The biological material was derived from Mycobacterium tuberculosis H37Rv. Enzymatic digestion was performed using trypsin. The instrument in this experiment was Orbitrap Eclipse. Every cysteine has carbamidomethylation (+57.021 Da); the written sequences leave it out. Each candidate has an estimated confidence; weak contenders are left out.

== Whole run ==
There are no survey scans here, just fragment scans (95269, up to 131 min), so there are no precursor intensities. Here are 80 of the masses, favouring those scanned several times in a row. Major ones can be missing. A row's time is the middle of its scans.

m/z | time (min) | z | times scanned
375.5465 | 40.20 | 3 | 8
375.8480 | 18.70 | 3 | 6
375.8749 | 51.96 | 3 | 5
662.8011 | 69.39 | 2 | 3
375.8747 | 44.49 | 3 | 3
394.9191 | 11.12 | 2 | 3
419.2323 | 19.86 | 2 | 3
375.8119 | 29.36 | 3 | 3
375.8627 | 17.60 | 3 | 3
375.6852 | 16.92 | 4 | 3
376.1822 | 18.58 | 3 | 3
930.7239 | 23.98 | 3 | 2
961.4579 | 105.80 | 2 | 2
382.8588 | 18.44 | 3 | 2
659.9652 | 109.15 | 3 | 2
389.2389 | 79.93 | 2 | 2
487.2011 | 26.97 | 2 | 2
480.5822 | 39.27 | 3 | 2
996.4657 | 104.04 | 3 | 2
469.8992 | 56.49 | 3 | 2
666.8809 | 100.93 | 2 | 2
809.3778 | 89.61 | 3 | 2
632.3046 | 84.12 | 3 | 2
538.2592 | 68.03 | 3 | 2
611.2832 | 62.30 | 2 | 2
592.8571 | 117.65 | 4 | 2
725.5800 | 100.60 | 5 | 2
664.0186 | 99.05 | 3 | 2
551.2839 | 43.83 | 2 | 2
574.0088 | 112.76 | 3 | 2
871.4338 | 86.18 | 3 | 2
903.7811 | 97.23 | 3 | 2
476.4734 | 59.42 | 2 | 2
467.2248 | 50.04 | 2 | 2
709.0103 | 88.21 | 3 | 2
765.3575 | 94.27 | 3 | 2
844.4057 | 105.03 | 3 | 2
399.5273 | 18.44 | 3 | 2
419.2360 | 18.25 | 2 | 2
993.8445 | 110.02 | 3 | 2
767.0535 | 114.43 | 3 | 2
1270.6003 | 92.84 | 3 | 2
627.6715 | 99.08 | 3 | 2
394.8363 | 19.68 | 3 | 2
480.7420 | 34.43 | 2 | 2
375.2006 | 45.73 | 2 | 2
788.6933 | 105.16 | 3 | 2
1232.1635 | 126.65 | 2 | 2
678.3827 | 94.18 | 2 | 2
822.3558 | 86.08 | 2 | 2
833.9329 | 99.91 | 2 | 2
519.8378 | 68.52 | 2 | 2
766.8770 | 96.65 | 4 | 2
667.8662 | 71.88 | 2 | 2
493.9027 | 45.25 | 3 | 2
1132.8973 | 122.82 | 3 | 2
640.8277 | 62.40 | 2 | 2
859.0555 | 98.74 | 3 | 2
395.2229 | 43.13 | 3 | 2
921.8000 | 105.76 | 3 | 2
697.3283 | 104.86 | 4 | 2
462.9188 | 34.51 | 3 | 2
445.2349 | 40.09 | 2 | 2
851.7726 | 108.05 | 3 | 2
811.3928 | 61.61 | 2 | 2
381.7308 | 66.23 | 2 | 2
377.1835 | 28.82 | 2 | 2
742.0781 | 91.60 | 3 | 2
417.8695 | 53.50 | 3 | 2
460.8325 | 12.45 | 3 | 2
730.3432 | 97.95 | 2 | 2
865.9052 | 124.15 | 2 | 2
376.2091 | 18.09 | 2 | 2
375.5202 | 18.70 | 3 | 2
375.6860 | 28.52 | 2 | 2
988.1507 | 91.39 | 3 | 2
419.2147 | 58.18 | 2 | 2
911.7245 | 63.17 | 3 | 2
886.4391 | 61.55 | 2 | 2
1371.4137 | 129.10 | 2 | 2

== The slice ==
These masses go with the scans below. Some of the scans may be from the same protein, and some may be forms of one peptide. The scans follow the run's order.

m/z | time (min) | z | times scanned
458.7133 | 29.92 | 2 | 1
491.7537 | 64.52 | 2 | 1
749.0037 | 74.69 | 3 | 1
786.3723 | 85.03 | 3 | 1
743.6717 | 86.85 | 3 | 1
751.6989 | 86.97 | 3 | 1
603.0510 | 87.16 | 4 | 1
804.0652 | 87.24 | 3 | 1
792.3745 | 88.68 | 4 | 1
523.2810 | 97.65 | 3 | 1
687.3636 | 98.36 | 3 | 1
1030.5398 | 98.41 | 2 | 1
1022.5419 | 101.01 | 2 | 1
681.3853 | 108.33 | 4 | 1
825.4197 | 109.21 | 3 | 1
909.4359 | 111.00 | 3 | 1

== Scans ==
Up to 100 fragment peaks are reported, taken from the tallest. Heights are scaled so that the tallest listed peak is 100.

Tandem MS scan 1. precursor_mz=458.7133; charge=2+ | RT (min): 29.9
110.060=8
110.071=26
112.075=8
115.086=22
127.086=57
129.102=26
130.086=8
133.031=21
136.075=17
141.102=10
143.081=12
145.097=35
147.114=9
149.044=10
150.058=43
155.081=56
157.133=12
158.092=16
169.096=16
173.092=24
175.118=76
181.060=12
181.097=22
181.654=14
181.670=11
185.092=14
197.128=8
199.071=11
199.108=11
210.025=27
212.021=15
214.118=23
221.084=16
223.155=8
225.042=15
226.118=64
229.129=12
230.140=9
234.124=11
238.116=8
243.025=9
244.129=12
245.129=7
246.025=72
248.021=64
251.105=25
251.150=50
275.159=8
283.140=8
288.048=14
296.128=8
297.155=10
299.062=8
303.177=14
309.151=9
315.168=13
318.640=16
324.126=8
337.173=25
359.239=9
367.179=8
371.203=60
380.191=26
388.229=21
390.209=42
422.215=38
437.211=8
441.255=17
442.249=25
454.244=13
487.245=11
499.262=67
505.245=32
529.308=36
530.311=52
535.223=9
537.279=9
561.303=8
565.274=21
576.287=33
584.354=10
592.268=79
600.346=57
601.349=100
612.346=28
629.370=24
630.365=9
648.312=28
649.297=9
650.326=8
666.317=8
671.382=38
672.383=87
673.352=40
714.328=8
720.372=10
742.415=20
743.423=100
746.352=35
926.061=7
Explained peaks:
110.071 imm. H
150.058 y1
223.155 a2
251.105 y2
251.150 b2
283.140 b5 2+
380.191 b3
437.211 b4
537.279 a5
565.274 b5
648.312 b6-H2O
649.297 b6-NH3
666.317 b6
Proposed peptide: LHEGQTTM 80% / another sequence or form 20%

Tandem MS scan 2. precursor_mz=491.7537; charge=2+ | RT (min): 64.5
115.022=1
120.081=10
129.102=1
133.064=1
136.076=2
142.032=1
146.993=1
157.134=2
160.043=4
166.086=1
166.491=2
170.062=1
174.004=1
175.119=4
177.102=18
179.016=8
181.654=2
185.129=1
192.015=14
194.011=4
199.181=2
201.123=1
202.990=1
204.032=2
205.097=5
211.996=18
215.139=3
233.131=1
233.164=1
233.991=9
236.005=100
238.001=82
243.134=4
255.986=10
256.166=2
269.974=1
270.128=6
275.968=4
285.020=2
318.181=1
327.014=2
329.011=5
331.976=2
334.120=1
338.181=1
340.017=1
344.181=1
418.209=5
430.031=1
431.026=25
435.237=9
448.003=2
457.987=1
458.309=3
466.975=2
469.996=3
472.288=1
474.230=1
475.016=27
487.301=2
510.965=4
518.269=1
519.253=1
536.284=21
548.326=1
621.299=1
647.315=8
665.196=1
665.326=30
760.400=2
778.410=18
Explained peaks:
120.081 imm. F
136.076 imm. Y
175.119 y1
177.102 a2
205.097 b2
318.181 b3
338.181 y2
344.181 int. IET
418.209 y3-NH3
435.237 y3
518.269 y4-H2O
519.253 y4-NH3
536.284 y4
647.315 y5-H2O
665.326 y5
760.400 y6-H2O
778.410 y6
Proposed peptide: GFIETPYR 99%

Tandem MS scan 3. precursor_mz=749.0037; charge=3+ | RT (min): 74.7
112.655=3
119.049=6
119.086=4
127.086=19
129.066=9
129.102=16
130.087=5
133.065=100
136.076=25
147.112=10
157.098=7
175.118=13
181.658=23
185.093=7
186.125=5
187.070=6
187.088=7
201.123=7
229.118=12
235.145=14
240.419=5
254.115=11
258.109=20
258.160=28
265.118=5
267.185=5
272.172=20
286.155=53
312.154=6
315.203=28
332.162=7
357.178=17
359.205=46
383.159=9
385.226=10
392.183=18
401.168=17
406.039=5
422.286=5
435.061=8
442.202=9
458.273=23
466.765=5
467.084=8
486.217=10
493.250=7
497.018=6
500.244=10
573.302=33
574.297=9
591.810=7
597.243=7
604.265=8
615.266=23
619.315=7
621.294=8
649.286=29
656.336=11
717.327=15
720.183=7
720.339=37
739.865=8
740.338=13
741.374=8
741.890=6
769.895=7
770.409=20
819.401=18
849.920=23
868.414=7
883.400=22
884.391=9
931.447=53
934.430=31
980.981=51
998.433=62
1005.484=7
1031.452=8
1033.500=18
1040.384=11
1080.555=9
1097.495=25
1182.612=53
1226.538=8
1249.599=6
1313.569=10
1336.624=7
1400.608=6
Explained peaks:
129.066 b2
136.076 imm. Y
175.118 y1
258.109 b3
272.172 y2
357.178 b4
359.205 y3
392.183 int. VEY
401.168 int. PSSE
442.202 y7 2+
458.273 y4
486.217 b5
573.302 y5
615.266 int. PSSEVD
621.294 a6
649.286 b6
656.336 y6-CH4SO
720.339 y6
819.401 y7-CH4SO
883.400 y7
934.430 y8-CH4SO
998.433 y8
1033.500 y9-CH4SO
1097.495 y9
1226.538 y10
1313.569 y11
1400.608 y12
Proposed peptide: AGEVEYVPSSEVDYM[Oxidation]DVSPR 99%

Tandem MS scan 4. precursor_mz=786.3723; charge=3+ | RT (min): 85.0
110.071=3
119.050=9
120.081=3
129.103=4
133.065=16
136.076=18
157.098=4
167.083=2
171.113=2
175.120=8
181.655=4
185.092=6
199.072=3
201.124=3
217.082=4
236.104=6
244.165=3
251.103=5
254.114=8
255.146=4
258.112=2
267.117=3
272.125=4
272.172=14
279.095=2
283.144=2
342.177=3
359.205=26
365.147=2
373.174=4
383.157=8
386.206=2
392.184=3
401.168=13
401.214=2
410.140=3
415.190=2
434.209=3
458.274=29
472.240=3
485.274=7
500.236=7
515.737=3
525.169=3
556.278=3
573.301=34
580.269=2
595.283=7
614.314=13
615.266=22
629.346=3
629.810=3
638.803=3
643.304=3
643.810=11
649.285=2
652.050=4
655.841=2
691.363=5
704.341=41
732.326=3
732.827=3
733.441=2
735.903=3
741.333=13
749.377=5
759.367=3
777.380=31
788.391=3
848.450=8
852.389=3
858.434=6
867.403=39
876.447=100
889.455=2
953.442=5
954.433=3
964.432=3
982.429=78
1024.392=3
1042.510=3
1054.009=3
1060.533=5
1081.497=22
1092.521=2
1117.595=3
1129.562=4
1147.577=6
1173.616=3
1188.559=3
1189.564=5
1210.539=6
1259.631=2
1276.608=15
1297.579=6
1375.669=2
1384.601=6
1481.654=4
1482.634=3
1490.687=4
Relative to scan 3, the neutral mass is about 112.11 Da heavier. Recurring here: scan 3's y1, y2, y3, y4 and y5.
Explained peaks:
120.081 b3-H2O 2+
136.076 imm. Y
175.120 y1
185.092 b4-NH3 2+
199.072 int. SE-H2O
217.082 int. SE
254.114 int. PSS-H2O
255.146 y2-NH3
272.125 int. PSS
272.172 y2
342.177 y3-NH3
359.205 y3
386.206 b4
392.184 int. VEY
401.168 int. PSSE
410.140 int. DYM
434.209 y7 2+
458.274 y4
485.274 b5
500.236 int. PSSEV
525.169 int. DYMD
556.278 y5-NH3
573.301 y5
614.314 b6
615.266 int. PSSEVD
629.810 b12-H2O 2+
638.803 b12 2+
649.285 y11 2+
704.341 y6
732.326 y13-H2O 2+
732.827 y13-NH3 2+
741.333 y13 2+
759.367 b7-H2O
777.380 b7
848.450 a8
858.434 b8-H2O
867.403 y7
876.447 b8
964.432 y8-H2O
982.429 y8
1042.510 b10-H2O
1060.533 b10
1081.497 y9
1129.562 b11-H2O
1147.577 b11
1210.539 y10
1276.608 b12
1297.579 y11
1375.669 b13
1384.601 y12
1481.654 y13
1490.687 b14
Proposed peptide: KAGEVEYVPSSEVDYMDVSPR 99%

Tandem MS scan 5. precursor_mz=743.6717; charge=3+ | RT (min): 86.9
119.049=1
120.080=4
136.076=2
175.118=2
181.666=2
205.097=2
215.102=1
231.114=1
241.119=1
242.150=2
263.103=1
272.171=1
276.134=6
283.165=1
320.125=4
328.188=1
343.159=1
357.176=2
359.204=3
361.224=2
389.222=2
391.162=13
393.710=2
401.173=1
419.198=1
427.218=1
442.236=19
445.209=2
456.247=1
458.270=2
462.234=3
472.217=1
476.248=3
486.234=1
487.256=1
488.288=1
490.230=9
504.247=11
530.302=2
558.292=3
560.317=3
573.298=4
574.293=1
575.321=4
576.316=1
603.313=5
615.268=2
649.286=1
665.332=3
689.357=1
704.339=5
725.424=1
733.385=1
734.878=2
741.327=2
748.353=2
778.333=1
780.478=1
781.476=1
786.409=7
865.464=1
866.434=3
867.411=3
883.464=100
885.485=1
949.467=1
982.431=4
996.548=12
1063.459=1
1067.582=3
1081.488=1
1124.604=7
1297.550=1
Relative to scan 3, the neutral mass is about 16.00 Da lighter. The peaks in common include scan 3's b4, b6, y1, y2, y3, y4 and y5. Shifted by that mass: scan 3's y6 to 704.339, y7 to 867.411, y8 to 982.431, y9 to 1081.488, y11 to 1297.550.
Explained peaks:
136.076 imm. Y
175.118 y1
272.171 y2
357.176 b4
359.204 y3
458.270 y4
573.298 y5
649.286 b6
704.339 y6
741.327 y13 2+
748.353 b7
867.411 y7
982.431 y8
1081.488 y9
1297.550 y11
Proposed peptide: AGEVEYVPSSEVDYMDVSPR 90%
Further peaks fit a co-eluting peptide: VDFGALPPEINSAR, 2+, precursor 743.39. Ions: b2 215.102, b5 490.230, y5 560.317, b6 603.313, y6 689.357, y7 786.409, y8 883.464, y9 996.548, y10 1067.582, y11 1124.604

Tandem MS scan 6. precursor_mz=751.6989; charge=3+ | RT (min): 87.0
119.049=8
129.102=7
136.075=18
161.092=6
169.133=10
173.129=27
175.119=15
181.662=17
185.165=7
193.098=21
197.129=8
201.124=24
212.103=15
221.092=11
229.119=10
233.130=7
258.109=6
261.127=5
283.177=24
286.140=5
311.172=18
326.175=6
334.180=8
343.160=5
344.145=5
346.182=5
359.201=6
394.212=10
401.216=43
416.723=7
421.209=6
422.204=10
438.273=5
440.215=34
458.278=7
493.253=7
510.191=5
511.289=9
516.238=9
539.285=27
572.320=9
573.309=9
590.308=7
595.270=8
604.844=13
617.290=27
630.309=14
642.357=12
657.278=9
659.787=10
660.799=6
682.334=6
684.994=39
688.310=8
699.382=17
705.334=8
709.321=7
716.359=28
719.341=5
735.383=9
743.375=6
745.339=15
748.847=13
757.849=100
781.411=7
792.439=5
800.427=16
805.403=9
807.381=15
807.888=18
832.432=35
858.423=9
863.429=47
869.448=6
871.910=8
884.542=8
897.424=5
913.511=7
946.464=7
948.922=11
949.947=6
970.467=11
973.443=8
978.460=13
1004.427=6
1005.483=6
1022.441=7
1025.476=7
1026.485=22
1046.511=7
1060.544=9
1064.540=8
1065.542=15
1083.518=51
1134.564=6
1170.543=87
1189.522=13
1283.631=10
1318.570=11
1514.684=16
Explained peaks:
173.129 a2
175.119 y1
201.124 b2
212.103 int. PGG
286.140 int. GVE
311.172 int. VPGG
343.160 int. GGVE
344.145 int. DDI
346.182 y3
394.212 b5-H2O
440.215 int. PGGVE
493.253 y4
511.289 b6
539.285 int. PGGVEV
595.270 y10 2+
630.309 y5
659.787 y11 2+
684.994 y19 3+
709.321 y12 2+
745.339 y6
748.847 y13-H2O 2+
757.849 y13 2+
807.381 y14 2+
807.888 y14 2+ isotope
858.423 y7
871.910 y15 2+
949.947 y17 2+
973.443 y8
978.460 y18 2+
1189.522 y10
1318.570 y11
1514.684 y13
Proposed peptide: TVPGGVEVPVETDDIDHFGNR 99%
Further peaks fit a co-eluting peptide: GYISGYFVTDPER, 2+, precursor 752.36. Ions: b2 221.092, y3 401.216, b4 421.209, y4 516.238, y5 617.290, y6 716.359, y7 863.429, y8 1026.485, y9 1083.518, y10 1170.543, y11 1283.631

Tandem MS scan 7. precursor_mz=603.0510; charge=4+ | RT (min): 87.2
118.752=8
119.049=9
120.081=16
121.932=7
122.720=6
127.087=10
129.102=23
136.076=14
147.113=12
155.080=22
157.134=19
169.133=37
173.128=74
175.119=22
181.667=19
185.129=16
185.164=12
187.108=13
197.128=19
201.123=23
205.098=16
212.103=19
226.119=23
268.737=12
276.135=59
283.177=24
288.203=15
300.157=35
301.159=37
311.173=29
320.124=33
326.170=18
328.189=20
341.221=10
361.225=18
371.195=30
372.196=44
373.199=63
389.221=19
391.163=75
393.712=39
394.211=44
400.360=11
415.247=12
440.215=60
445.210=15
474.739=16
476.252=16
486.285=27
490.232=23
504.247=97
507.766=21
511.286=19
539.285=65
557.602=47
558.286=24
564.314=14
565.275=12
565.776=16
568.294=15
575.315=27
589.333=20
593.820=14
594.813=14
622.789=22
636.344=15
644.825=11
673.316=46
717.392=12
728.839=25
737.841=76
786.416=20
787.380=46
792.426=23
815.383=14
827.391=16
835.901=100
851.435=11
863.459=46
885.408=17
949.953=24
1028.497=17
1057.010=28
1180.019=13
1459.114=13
Relative to scan 6, this peptide measures about 156.10 Da heavier. The peaks in common include that scan's b2, b6 and y1. Shifted by that mass, divided by the ion's charge: that scan's y5 to 786.416 (y6 here), y10 2+ to 673.316 (y11 2+ here), y11 2+ to 737.841 (y12 2+ here), y12 2+ to 787.380 (y13 2+ here), y13 2+ to 835.901 (y14 2+ here).
Explained peaks:
120.081 imm. F
173.128 a2
175.119 y1
201.123 b2
212.103 int. PGG
311.173 int. VPGG
326.170 int. EVP
328.189 int. VEV
393.712 y6 2+
394.211 b5-H2O
440.215 int. PGGVE
507.766 y8 2+
511.286 b6
539.285 int. PGGVEV
557.602 y14 3+
565.275 y9 2+
565.776 y9 2+ isotope
622.789 y10 2+
673.316 y11 2+
728.839 y12-H2O 2+
737.841 y12 2+
786.416 y6
787.380 y13 2+
827.391 y14-NH3 2+
835.901 y14 2+
949.953 y16 2+
Proposed peptide: TVPGGVEVPVETDDIDHFGNRR 99%

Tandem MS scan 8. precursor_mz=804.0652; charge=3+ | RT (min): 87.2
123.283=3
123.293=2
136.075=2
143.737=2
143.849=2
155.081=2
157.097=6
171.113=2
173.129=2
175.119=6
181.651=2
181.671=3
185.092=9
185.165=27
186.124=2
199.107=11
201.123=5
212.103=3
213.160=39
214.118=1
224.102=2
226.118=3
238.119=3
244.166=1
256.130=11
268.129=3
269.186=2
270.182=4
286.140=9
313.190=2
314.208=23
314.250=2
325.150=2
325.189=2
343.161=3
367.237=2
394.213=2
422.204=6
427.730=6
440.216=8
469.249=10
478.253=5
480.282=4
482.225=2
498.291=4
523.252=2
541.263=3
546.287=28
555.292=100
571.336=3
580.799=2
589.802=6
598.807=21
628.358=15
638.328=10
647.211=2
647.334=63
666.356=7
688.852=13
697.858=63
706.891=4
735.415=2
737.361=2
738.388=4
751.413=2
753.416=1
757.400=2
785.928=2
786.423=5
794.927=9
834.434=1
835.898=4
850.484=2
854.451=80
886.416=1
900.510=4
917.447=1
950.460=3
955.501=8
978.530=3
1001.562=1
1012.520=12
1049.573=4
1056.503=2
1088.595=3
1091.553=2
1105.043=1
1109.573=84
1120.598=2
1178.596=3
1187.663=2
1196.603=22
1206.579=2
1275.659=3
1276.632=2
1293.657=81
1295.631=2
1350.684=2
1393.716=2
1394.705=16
Explained peaks:
173.129 a2
175.119 y1
201.123 b2
270.182 a3
394.213 b5-H2O
786.423 y6
835.898 y14 2+
1056.503 y19 2+
1105.043 y20 2+
Proposed peptide: TVPGGVEVPVETDDIDHFGNRR via the M+1 peak 40% / another sequence or form 60%

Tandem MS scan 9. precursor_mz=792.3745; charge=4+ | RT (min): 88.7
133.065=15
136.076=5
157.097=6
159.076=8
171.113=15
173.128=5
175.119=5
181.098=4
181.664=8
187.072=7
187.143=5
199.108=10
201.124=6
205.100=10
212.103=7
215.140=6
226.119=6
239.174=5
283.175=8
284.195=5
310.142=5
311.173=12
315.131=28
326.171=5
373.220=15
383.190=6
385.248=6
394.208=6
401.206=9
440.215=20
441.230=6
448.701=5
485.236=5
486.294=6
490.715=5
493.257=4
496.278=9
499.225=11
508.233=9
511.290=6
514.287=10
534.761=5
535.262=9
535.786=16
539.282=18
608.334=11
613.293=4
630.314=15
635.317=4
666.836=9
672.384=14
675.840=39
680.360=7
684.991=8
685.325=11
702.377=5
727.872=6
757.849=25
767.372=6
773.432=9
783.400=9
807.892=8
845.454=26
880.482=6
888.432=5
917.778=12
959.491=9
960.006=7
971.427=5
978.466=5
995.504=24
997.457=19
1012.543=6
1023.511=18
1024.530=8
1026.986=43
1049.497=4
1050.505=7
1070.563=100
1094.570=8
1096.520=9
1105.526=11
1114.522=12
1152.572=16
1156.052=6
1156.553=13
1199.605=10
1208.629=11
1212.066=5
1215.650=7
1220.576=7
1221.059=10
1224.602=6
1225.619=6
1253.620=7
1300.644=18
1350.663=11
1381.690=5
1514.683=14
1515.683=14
Compared with scan 6, the neutral mass is about 913.39 Da heavier. The peaks in common include that scan's y1, y4, y5, y13, y13 2+, y18 2+ and y19 3+. Shifted by that mass: that scan's b2 to 1114.522 (b10 here).
Explained peaks:
175.119 y1
448.701 b8-H2O 2+
493.257 y4
499.225 b9-H2O 2+
508.233 b9 2+
613.293 y5-NH3
630.314 y5
684.991 y19 3+
685.325 y19 3+ isotope
757.849 y13 2+
767.372 b7
978.466 y18 2+
997.457 b9-H2O
1026.986 y19 2+
1096.520 b10-H2O
1114.522 b10
1514.683 y13
1515.683 y13 isotope
Proposed peptide: LHEGQTTM[Oxidation]TVPGGVEVPVETDDIDHFGNR 90%

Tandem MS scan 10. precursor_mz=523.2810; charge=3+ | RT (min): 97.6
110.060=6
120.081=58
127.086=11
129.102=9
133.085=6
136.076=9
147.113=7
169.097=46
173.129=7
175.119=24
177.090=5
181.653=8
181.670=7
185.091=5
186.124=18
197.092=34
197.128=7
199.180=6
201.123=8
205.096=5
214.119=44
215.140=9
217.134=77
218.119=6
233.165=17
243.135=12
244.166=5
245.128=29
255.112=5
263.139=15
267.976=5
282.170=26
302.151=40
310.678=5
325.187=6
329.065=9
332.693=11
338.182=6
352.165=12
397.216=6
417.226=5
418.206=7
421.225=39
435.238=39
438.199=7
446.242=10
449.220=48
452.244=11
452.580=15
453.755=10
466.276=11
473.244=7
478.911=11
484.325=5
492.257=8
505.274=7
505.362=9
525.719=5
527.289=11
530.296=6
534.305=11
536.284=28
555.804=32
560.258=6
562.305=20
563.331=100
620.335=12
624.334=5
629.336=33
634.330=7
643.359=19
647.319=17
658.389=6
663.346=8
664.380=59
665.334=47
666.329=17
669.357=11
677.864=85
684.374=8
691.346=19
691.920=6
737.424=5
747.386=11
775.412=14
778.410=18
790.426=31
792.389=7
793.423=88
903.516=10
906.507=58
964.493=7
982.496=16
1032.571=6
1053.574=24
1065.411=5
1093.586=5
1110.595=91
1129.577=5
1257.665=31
Explained peaks:
120.081 imm. F
129.102 y1-H2O
136.076 imm. Y
147.113 y1
186.124 a2
197.092 b2-NH3
205.096 int. FG
214.119 b2
215.140 int. IE-CO
217.134 int. PF-CO
243.135 int. IE
245.128 int. PF
282.170 y4 2+
302.151 int. PFG
332.693 y5 2+
352.165 int. FGF
397.216 y6 2+
417.226 int. PYR
449.220 int. PFGF
452.244 y11 3+
452.580 y11 3+ isotope
453.755 y7 2+
466.276 y3
527.289 y8 2+
555.804 y9 2+
562.305 int. PFGFI
563.331 y4
620.335 y10-H2O 2+
629.336 y10 2+
664.380 y5
677.864 y11 2+
691.346 int. PFGFIE
775.412 b7
793.423 y6
906.507 y7
1053.574 y8
1110.595 y9
1257.665 y10
Proposed peptide: VNPFGFIETPYRK 99%

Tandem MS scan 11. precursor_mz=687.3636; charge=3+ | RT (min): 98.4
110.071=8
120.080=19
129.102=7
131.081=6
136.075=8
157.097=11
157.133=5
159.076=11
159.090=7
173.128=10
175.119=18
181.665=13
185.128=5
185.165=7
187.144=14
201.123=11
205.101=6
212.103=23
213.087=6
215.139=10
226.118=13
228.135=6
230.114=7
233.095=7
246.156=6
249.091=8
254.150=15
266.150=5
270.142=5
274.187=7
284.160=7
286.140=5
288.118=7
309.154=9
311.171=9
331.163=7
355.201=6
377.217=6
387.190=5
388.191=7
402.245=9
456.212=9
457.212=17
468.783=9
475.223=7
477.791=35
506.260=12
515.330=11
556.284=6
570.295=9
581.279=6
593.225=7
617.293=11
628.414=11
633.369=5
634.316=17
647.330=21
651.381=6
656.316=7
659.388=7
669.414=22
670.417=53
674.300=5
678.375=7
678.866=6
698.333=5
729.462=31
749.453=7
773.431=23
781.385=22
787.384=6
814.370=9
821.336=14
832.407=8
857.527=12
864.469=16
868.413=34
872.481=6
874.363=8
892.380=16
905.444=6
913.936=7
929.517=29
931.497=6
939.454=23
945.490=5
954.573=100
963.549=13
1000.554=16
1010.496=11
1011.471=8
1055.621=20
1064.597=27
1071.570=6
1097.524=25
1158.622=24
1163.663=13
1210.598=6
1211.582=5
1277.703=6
Explained peaks:
175.119 y1
249.091 b2
286.140 b3-CH4SO
331.163 int. TTQ
402.245 y3
468.783 y8-H2O 2+
477.791 y8 2+
515.330 y4
593.225 b5
628.414 y5
729.462 y6
821.336 b7
857.527 y7
874.363 b8-H2O
892.380 b8
954.573 y8
1055.621 y9
Proposed peptide: M[Oxidation]TTQDVEAITPQTLINIR 99%

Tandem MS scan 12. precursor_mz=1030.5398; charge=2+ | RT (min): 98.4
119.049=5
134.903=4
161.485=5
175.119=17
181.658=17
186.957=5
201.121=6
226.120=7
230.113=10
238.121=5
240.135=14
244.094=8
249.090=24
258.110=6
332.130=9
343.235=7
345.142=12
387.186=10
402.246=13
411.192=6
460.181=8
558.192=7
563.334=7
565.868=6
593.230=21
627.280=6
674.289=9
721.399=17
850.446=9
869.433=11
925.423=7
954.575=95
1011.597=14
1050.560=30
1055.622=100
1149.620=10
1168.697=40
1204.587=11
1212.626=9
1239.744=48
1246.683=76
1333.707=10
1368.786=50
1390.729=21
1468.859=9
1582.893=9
The same neutral mass as scan 11, at another charge and at about the same time. The peaks in common include that scan's b2, b5, y1, y3, y8 and y9.
Explained peaks:
175.119 y1
226.120 int. PQ
230.113 int. TQ
244.094 int. QD
249.090 b2
332.130 b3-H2O
345.142 int. TQD
402.246 y3
460.181 b4-H2O
593.230 b5
954.575 y8
1055.622 y9
1168.697 y10
1239.744 y11
1368.786 y12
1582.893 y14
Proposed peptide: M[Oxidation]TTQDVEAITPQTLINIR 99%
Further peaks fit a co-eluting peptide: VTGLDADGSPVSIEGTGLFAR, 2+, precursor 1031.53. Ions: y5 563.334, y7 721.399, y8 850.446, y10 1050.560, y11 1149.620, y12 1246.683, y13 1333.707, y14 1390.729

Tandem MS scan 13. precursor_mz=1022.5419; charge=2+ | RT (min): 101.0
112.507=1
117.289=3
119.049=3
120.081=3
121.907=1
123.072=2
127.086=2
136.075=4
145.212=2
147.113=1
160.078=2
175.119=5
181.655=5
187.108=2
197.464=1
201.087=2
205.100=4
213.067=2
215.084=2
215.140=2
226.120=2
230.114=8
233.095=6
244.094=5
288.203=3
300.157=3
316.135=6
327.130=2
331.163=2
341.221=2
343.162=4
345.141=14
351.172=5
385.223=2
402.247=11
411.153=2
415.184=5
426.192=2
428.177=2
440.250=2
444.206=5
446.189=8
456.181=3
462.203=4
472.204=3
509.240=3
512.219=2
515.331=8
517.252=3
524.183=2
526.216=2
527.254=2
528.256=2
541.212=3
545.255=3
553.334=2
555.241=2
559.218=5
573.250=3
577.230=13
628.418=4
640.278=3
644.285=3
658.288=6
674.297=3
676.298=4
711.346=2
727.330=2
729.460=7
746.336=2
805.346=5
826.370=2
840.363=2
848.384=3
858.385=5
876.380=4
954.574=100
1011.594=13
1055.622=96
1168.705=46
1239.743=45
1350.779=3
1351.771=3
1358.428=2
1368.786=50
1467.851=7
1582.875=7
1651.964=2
Compared with scan 12, the neutral mass is about 16.00 Da lighter. Recurring here: that scan's y1, y3, y8, y9, y10, y11, y12 and y14. Moved by the same mass: that scan's b2 to 233.095, b5 to 577.230.
Explained peaks:
175.119 y1
201.087 int. EA
205.100 a2
215.084 b2-H2O
215.140 int. IT
226.120 int. PQ
230.114 int. TQ
233.095 b2
244.094 int. QD
288.203 y2
300.157 int. VEA
316.135 b3-H2O
327.130 int. TQD-H2O
331.163 int. TTQ
341.221 int. LIN
343.162 int. QDV
345.141 int. TQD
385.223 y3-NH3
402.247 y3
415.184 int. DVEA
440.250 int. ITPQ
444.206 int. TQDV
446.189 int. TTQD
462.203 b4
472.204 int. QDVE
515.331 y4
553.334 int. PQTLI
559.218 b5-H2O
577.230 b5
628.418 y5
658.288 b6-H2O
676.298 b6
729.460 y6
805.346 b7
848.384 a8
876.380 b8
954.574 y8
1055.622 y9
1168.705 y10
1239.743 y11
1350.779 y12-H2O
1351.771 y12-NH3
1368.786 y12
1467.851 y13
1582.875 y14
Proposed peptide: MTTQDVEAITPQTLINIR 99%

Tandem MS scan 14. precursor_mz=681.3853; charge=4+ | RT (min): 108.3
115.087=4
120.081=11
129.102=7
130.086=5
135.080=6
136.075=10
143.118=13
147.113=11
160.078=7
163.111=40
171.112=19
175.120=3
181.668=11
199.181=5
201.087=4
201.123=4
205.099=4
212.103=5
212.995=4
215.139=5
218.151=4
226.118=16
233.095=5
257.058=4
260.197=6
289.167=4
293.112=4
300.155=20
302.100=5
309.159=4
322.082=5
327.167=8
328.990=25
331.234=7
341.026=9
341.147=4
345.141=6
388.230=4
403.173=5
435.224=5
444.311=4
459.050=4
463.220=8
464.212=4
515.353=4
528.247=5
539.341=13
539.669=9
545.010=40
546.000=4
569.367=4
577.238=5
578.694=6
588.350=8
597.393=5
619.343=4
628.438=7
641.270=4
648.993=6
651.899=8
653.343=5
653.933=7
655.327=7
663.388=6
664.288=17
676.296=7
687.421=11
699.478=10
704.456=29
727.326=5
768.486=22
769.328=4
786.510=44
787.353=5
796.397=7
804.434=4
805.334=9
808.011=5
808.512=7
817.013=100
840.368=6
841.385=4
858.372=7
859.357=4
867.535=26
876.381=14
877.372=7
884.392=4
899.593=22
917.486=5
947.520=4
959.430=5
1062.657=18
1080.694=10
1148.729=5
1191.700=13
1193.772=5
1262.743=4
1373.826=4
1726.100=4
Against scan 13, this peptide measures about 678.44 Da heavier. Recurring here: that scan's b2, b6, b7 and b8. Moved by the same mass: that scan's y3 to 1080.694 (y10 here), y4 to 1193.772 (y11 here).
Explained peaks:
129.102 y1-H2O
130.086 y1-NH3
147.113 y1
205.099 a2
233.095 b2
260.197 y2
309.159 int. TPQ-H2O
327.167 int. TPQ
331.234 y3
345.141 int. TQD
545.010 y15 3+
578.694 y16 3+
597.393 y11 2+
653.933 y12 2+
676.296 b6
704.456 y13 2+
768.486 y14 2+
805.334 b7
808.011 y15-H2O 2+
808.512 y15-H2O 2+ isotope
817.013 y15 2+
858.372 b8-H2O
859.357 b8-NH3
867.535 y16 2+
876.381 b8
1080.694 y10
1193.772 y11
Proposed peptide: MTTQDVEAITPQTLINIRPVVAAIK 99%
Further peaks fit a co-eluting peptide: VAEYISALALLAK, 2+, precursor 681.41. Ions: b2 171.112, y2 218.151, b3 300.155, b4 463.220, y5 515.353, y6 628.438, y7 699.478, y8 786.510, y9 899.593, y10 1062.657, y11 1191.700, y12 1262.743

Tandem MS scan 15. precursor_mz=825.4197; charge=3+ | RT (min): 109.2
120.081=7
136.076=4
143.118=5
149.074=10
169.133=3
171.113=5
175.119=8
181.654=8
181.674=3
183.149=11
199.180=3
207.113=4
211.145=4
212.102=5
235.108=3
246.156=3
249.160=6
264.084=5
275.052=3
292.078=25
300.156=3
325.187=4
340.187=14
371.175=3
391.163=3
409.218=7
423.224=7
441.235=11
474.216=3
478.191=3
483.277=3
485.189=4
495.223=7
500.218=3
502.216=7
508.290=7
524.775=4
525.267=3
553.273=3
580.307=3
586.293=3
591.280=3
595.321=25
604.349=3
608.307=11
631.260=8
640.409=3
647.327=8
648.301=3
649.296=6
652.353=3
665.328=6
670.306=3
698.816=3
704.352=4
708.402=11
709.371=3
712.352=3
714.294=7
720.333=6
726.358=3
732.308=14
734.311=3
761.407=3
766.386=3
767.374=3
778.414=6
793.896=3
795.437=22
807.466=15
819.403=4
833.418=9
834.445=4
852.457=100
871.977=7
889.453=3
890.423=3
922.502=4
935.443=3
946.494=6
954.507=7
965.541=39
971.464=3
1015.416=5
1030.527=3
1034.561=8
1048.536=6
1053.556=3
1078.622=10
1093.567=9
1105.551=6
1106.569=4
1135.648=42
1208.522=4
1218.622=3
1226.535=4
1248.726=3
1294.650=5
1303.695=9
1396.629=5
Explained peaks:
136.076 imm. Y
143.118 int. IG-CO
171.113 int. IG
175.119 y1
183.149 int. PI-CO
207.113 int. YA-CO
211.145 int. PI
212.102 int. PN
235.108 int. YA
246.156 y2
264.084 a2
292.078 b2
325.187 int. PNI
340.187 int. PIE
371.175 int. CPI
409.218 y3
441.235 int. PIET
483.277 y9 2+
495.223 int. PEGPN
500.218 int. CPIE
502.216 b4
508.290 y4
595.321 y5
608.307 int. PEGPNI
631.260 b5
708.402 y6
714.294 b6-H2O
732.308 b6
778.414 y7-NH3
795.437 y7
819.403 precursor-H2O 3+
834.445 y8-H2O
852.457 y8
871.977 y17 2+
922.502 y18 2+
965.541 y9
1015.416 b9
1034.561 y20-H2O 2+
1078.622 y10
1135.648 y11
1208.522 b11-H2O
1226.535 b11
1248.726 y12
1396.629 b13
Proposed peptide: MCPIETPEGPNIGLIGSLSVYAR 50% / MCPIETPEGPNIGLLGSLSVYAR 50%
The sequence fits with Ile and with Leu.

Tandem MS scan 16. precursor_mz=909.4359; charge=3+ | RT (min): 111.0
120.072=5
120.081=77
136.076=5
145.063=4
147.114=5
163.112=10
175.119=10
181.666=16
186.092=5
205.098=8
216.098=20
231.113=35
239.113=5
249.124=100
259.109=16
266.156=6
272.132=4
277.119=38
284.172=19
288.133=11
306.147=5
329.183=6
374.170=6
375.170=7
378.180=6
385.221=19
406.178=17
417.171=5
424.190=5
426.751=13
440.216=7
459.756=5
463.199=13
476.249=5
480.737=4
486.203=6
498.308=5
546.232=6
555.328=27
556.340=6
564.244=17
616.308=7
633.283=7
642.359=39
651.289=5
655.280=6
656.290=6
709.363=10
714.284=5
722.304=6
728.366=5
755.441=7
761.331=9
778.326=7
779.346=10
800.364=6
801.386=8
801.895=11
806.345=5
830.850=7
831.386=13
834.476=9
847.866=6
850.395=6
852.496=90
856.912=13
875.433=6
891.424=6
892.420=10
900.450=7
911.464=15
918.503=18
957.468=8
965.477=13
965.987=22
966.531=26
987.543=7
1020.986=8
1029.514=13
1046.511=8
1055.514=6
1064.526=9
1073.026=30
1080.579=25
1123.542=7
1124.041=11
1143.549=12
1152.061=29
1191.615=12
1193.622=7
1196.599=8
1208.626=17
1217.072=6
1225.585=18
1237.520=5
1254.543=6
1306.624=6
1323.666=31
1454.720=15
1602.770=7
Explained peaks:
120.081 imm. F
147.114 y1
205.098 int. FG
216.098 int. SQ
239.113 int. TH
249.124 a2
259.109 b2-H2O
277.119 b2
284.172 y2
288.133 int. FGT-H2O
306.147 int. FGT
329.183 int. SQL
374.170 int. GTSQ
385.221 y3
406.178 b3-H2O
424.190 b3
426.751 y8 2+
463.199 b4-H2O
476.249 int. LSQF
498.308 y4
555.328 y5
564.244 b5-H2O
642.359 y6
651.289 b6-H2O
755.441 y7
779.346 b7-H2O
801.386 y14 2+
801.895 y14 2+ isotope
834.476 y8-H2O
852.496 y8
856.912 y15-NH3 2+
892.420 b8-H2O
965.477 y17 2+
965.987 y17 2+ isotope
966.531 y9
1020.986 y18-NH3 2+
1029.514 y18 2+
1064.526 y19-NH3 2+
1073.026 y19 2+
1080.579 y10
1123.542 y20 2+
1124.041 y20 2+ isotope
1143.549 y21-NH3 2+
1152.061 y21 2+
1191.615 y11-NH3
1208.626 y11
1217.072 y22-NH3 2+
1225.585 y22 2+
1306.624 y12-NH3
1323.666 y12
1454.720 y13
Proposed peptide: EFFGTSQLSQFMDQNNPLSGLTHK 99%

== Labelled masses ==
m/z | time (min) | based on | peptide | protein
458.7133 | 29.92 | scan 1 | LHEGQTTM (uncertain) | rpoB, if the peptide is right
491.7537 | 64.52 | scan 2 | GFIETPYR | rpoB
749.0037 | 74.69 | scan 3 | AGEVEYVPSSEVDYM[Oxidation]DVSPR | rpoB
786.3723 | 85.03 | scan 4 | KAGEVEYVPSSEVDYMDVSPR | rpoB
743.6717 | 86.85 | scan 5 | AGEVEYVPSSEVDYMDVSPR | rpoB
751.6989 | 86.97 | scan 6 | TVPGGVEVPVETDDIDHFGNR | rpoB
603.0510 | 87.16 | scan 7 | TVPGGVEVPVETDDIDHFGNRR | rpoB
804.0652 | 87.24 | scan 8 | TVPGGVEVPVETDDIDHFGNRR via the M+1 peak (only a guess) | rpoB, if the peptide is right
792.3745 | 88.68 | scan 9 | LHEGQTTM[Oxidation]TVPGGVEVPVETDDIDHFGNR | rpoB
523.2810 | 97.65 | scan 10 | VNPFGFIETPYRK | rpoB
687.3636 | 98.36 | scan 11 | M[Oxidation]TTQDVEAITPQTLINIR | rpoB
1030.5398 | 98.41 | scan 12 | M[Oxidation]TTQDVEAITPQTLINIR | rpoB
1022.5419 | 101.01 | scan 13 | MTTQDVEAITPQTLINIR | rpoB
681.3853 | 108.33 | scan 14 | MTTQDVEAITPQTLINIRPVVAAIK | rpoB
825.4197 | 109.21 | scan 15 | MCPIETPEGPNIGLIGSLSVYAR (I or L uncertain) | rpoB
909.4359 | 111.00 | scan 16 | EFFGTSQLSQFMDQNNPLSGLTHK | rpoB

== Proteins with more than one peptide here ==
- Scans 2, 3, 4, 5, 6, 7, 9, 10, 11, 12, 13, 14, 15 and 16: 11 peptides of DNA-directed RNA polymerase subunit beta (rpoB, P9WGY9). These scans cover residues 348-377, 404-452, 483-518 and 564-584 of its 1178 residues. Scans 1 and 8 may belong here too.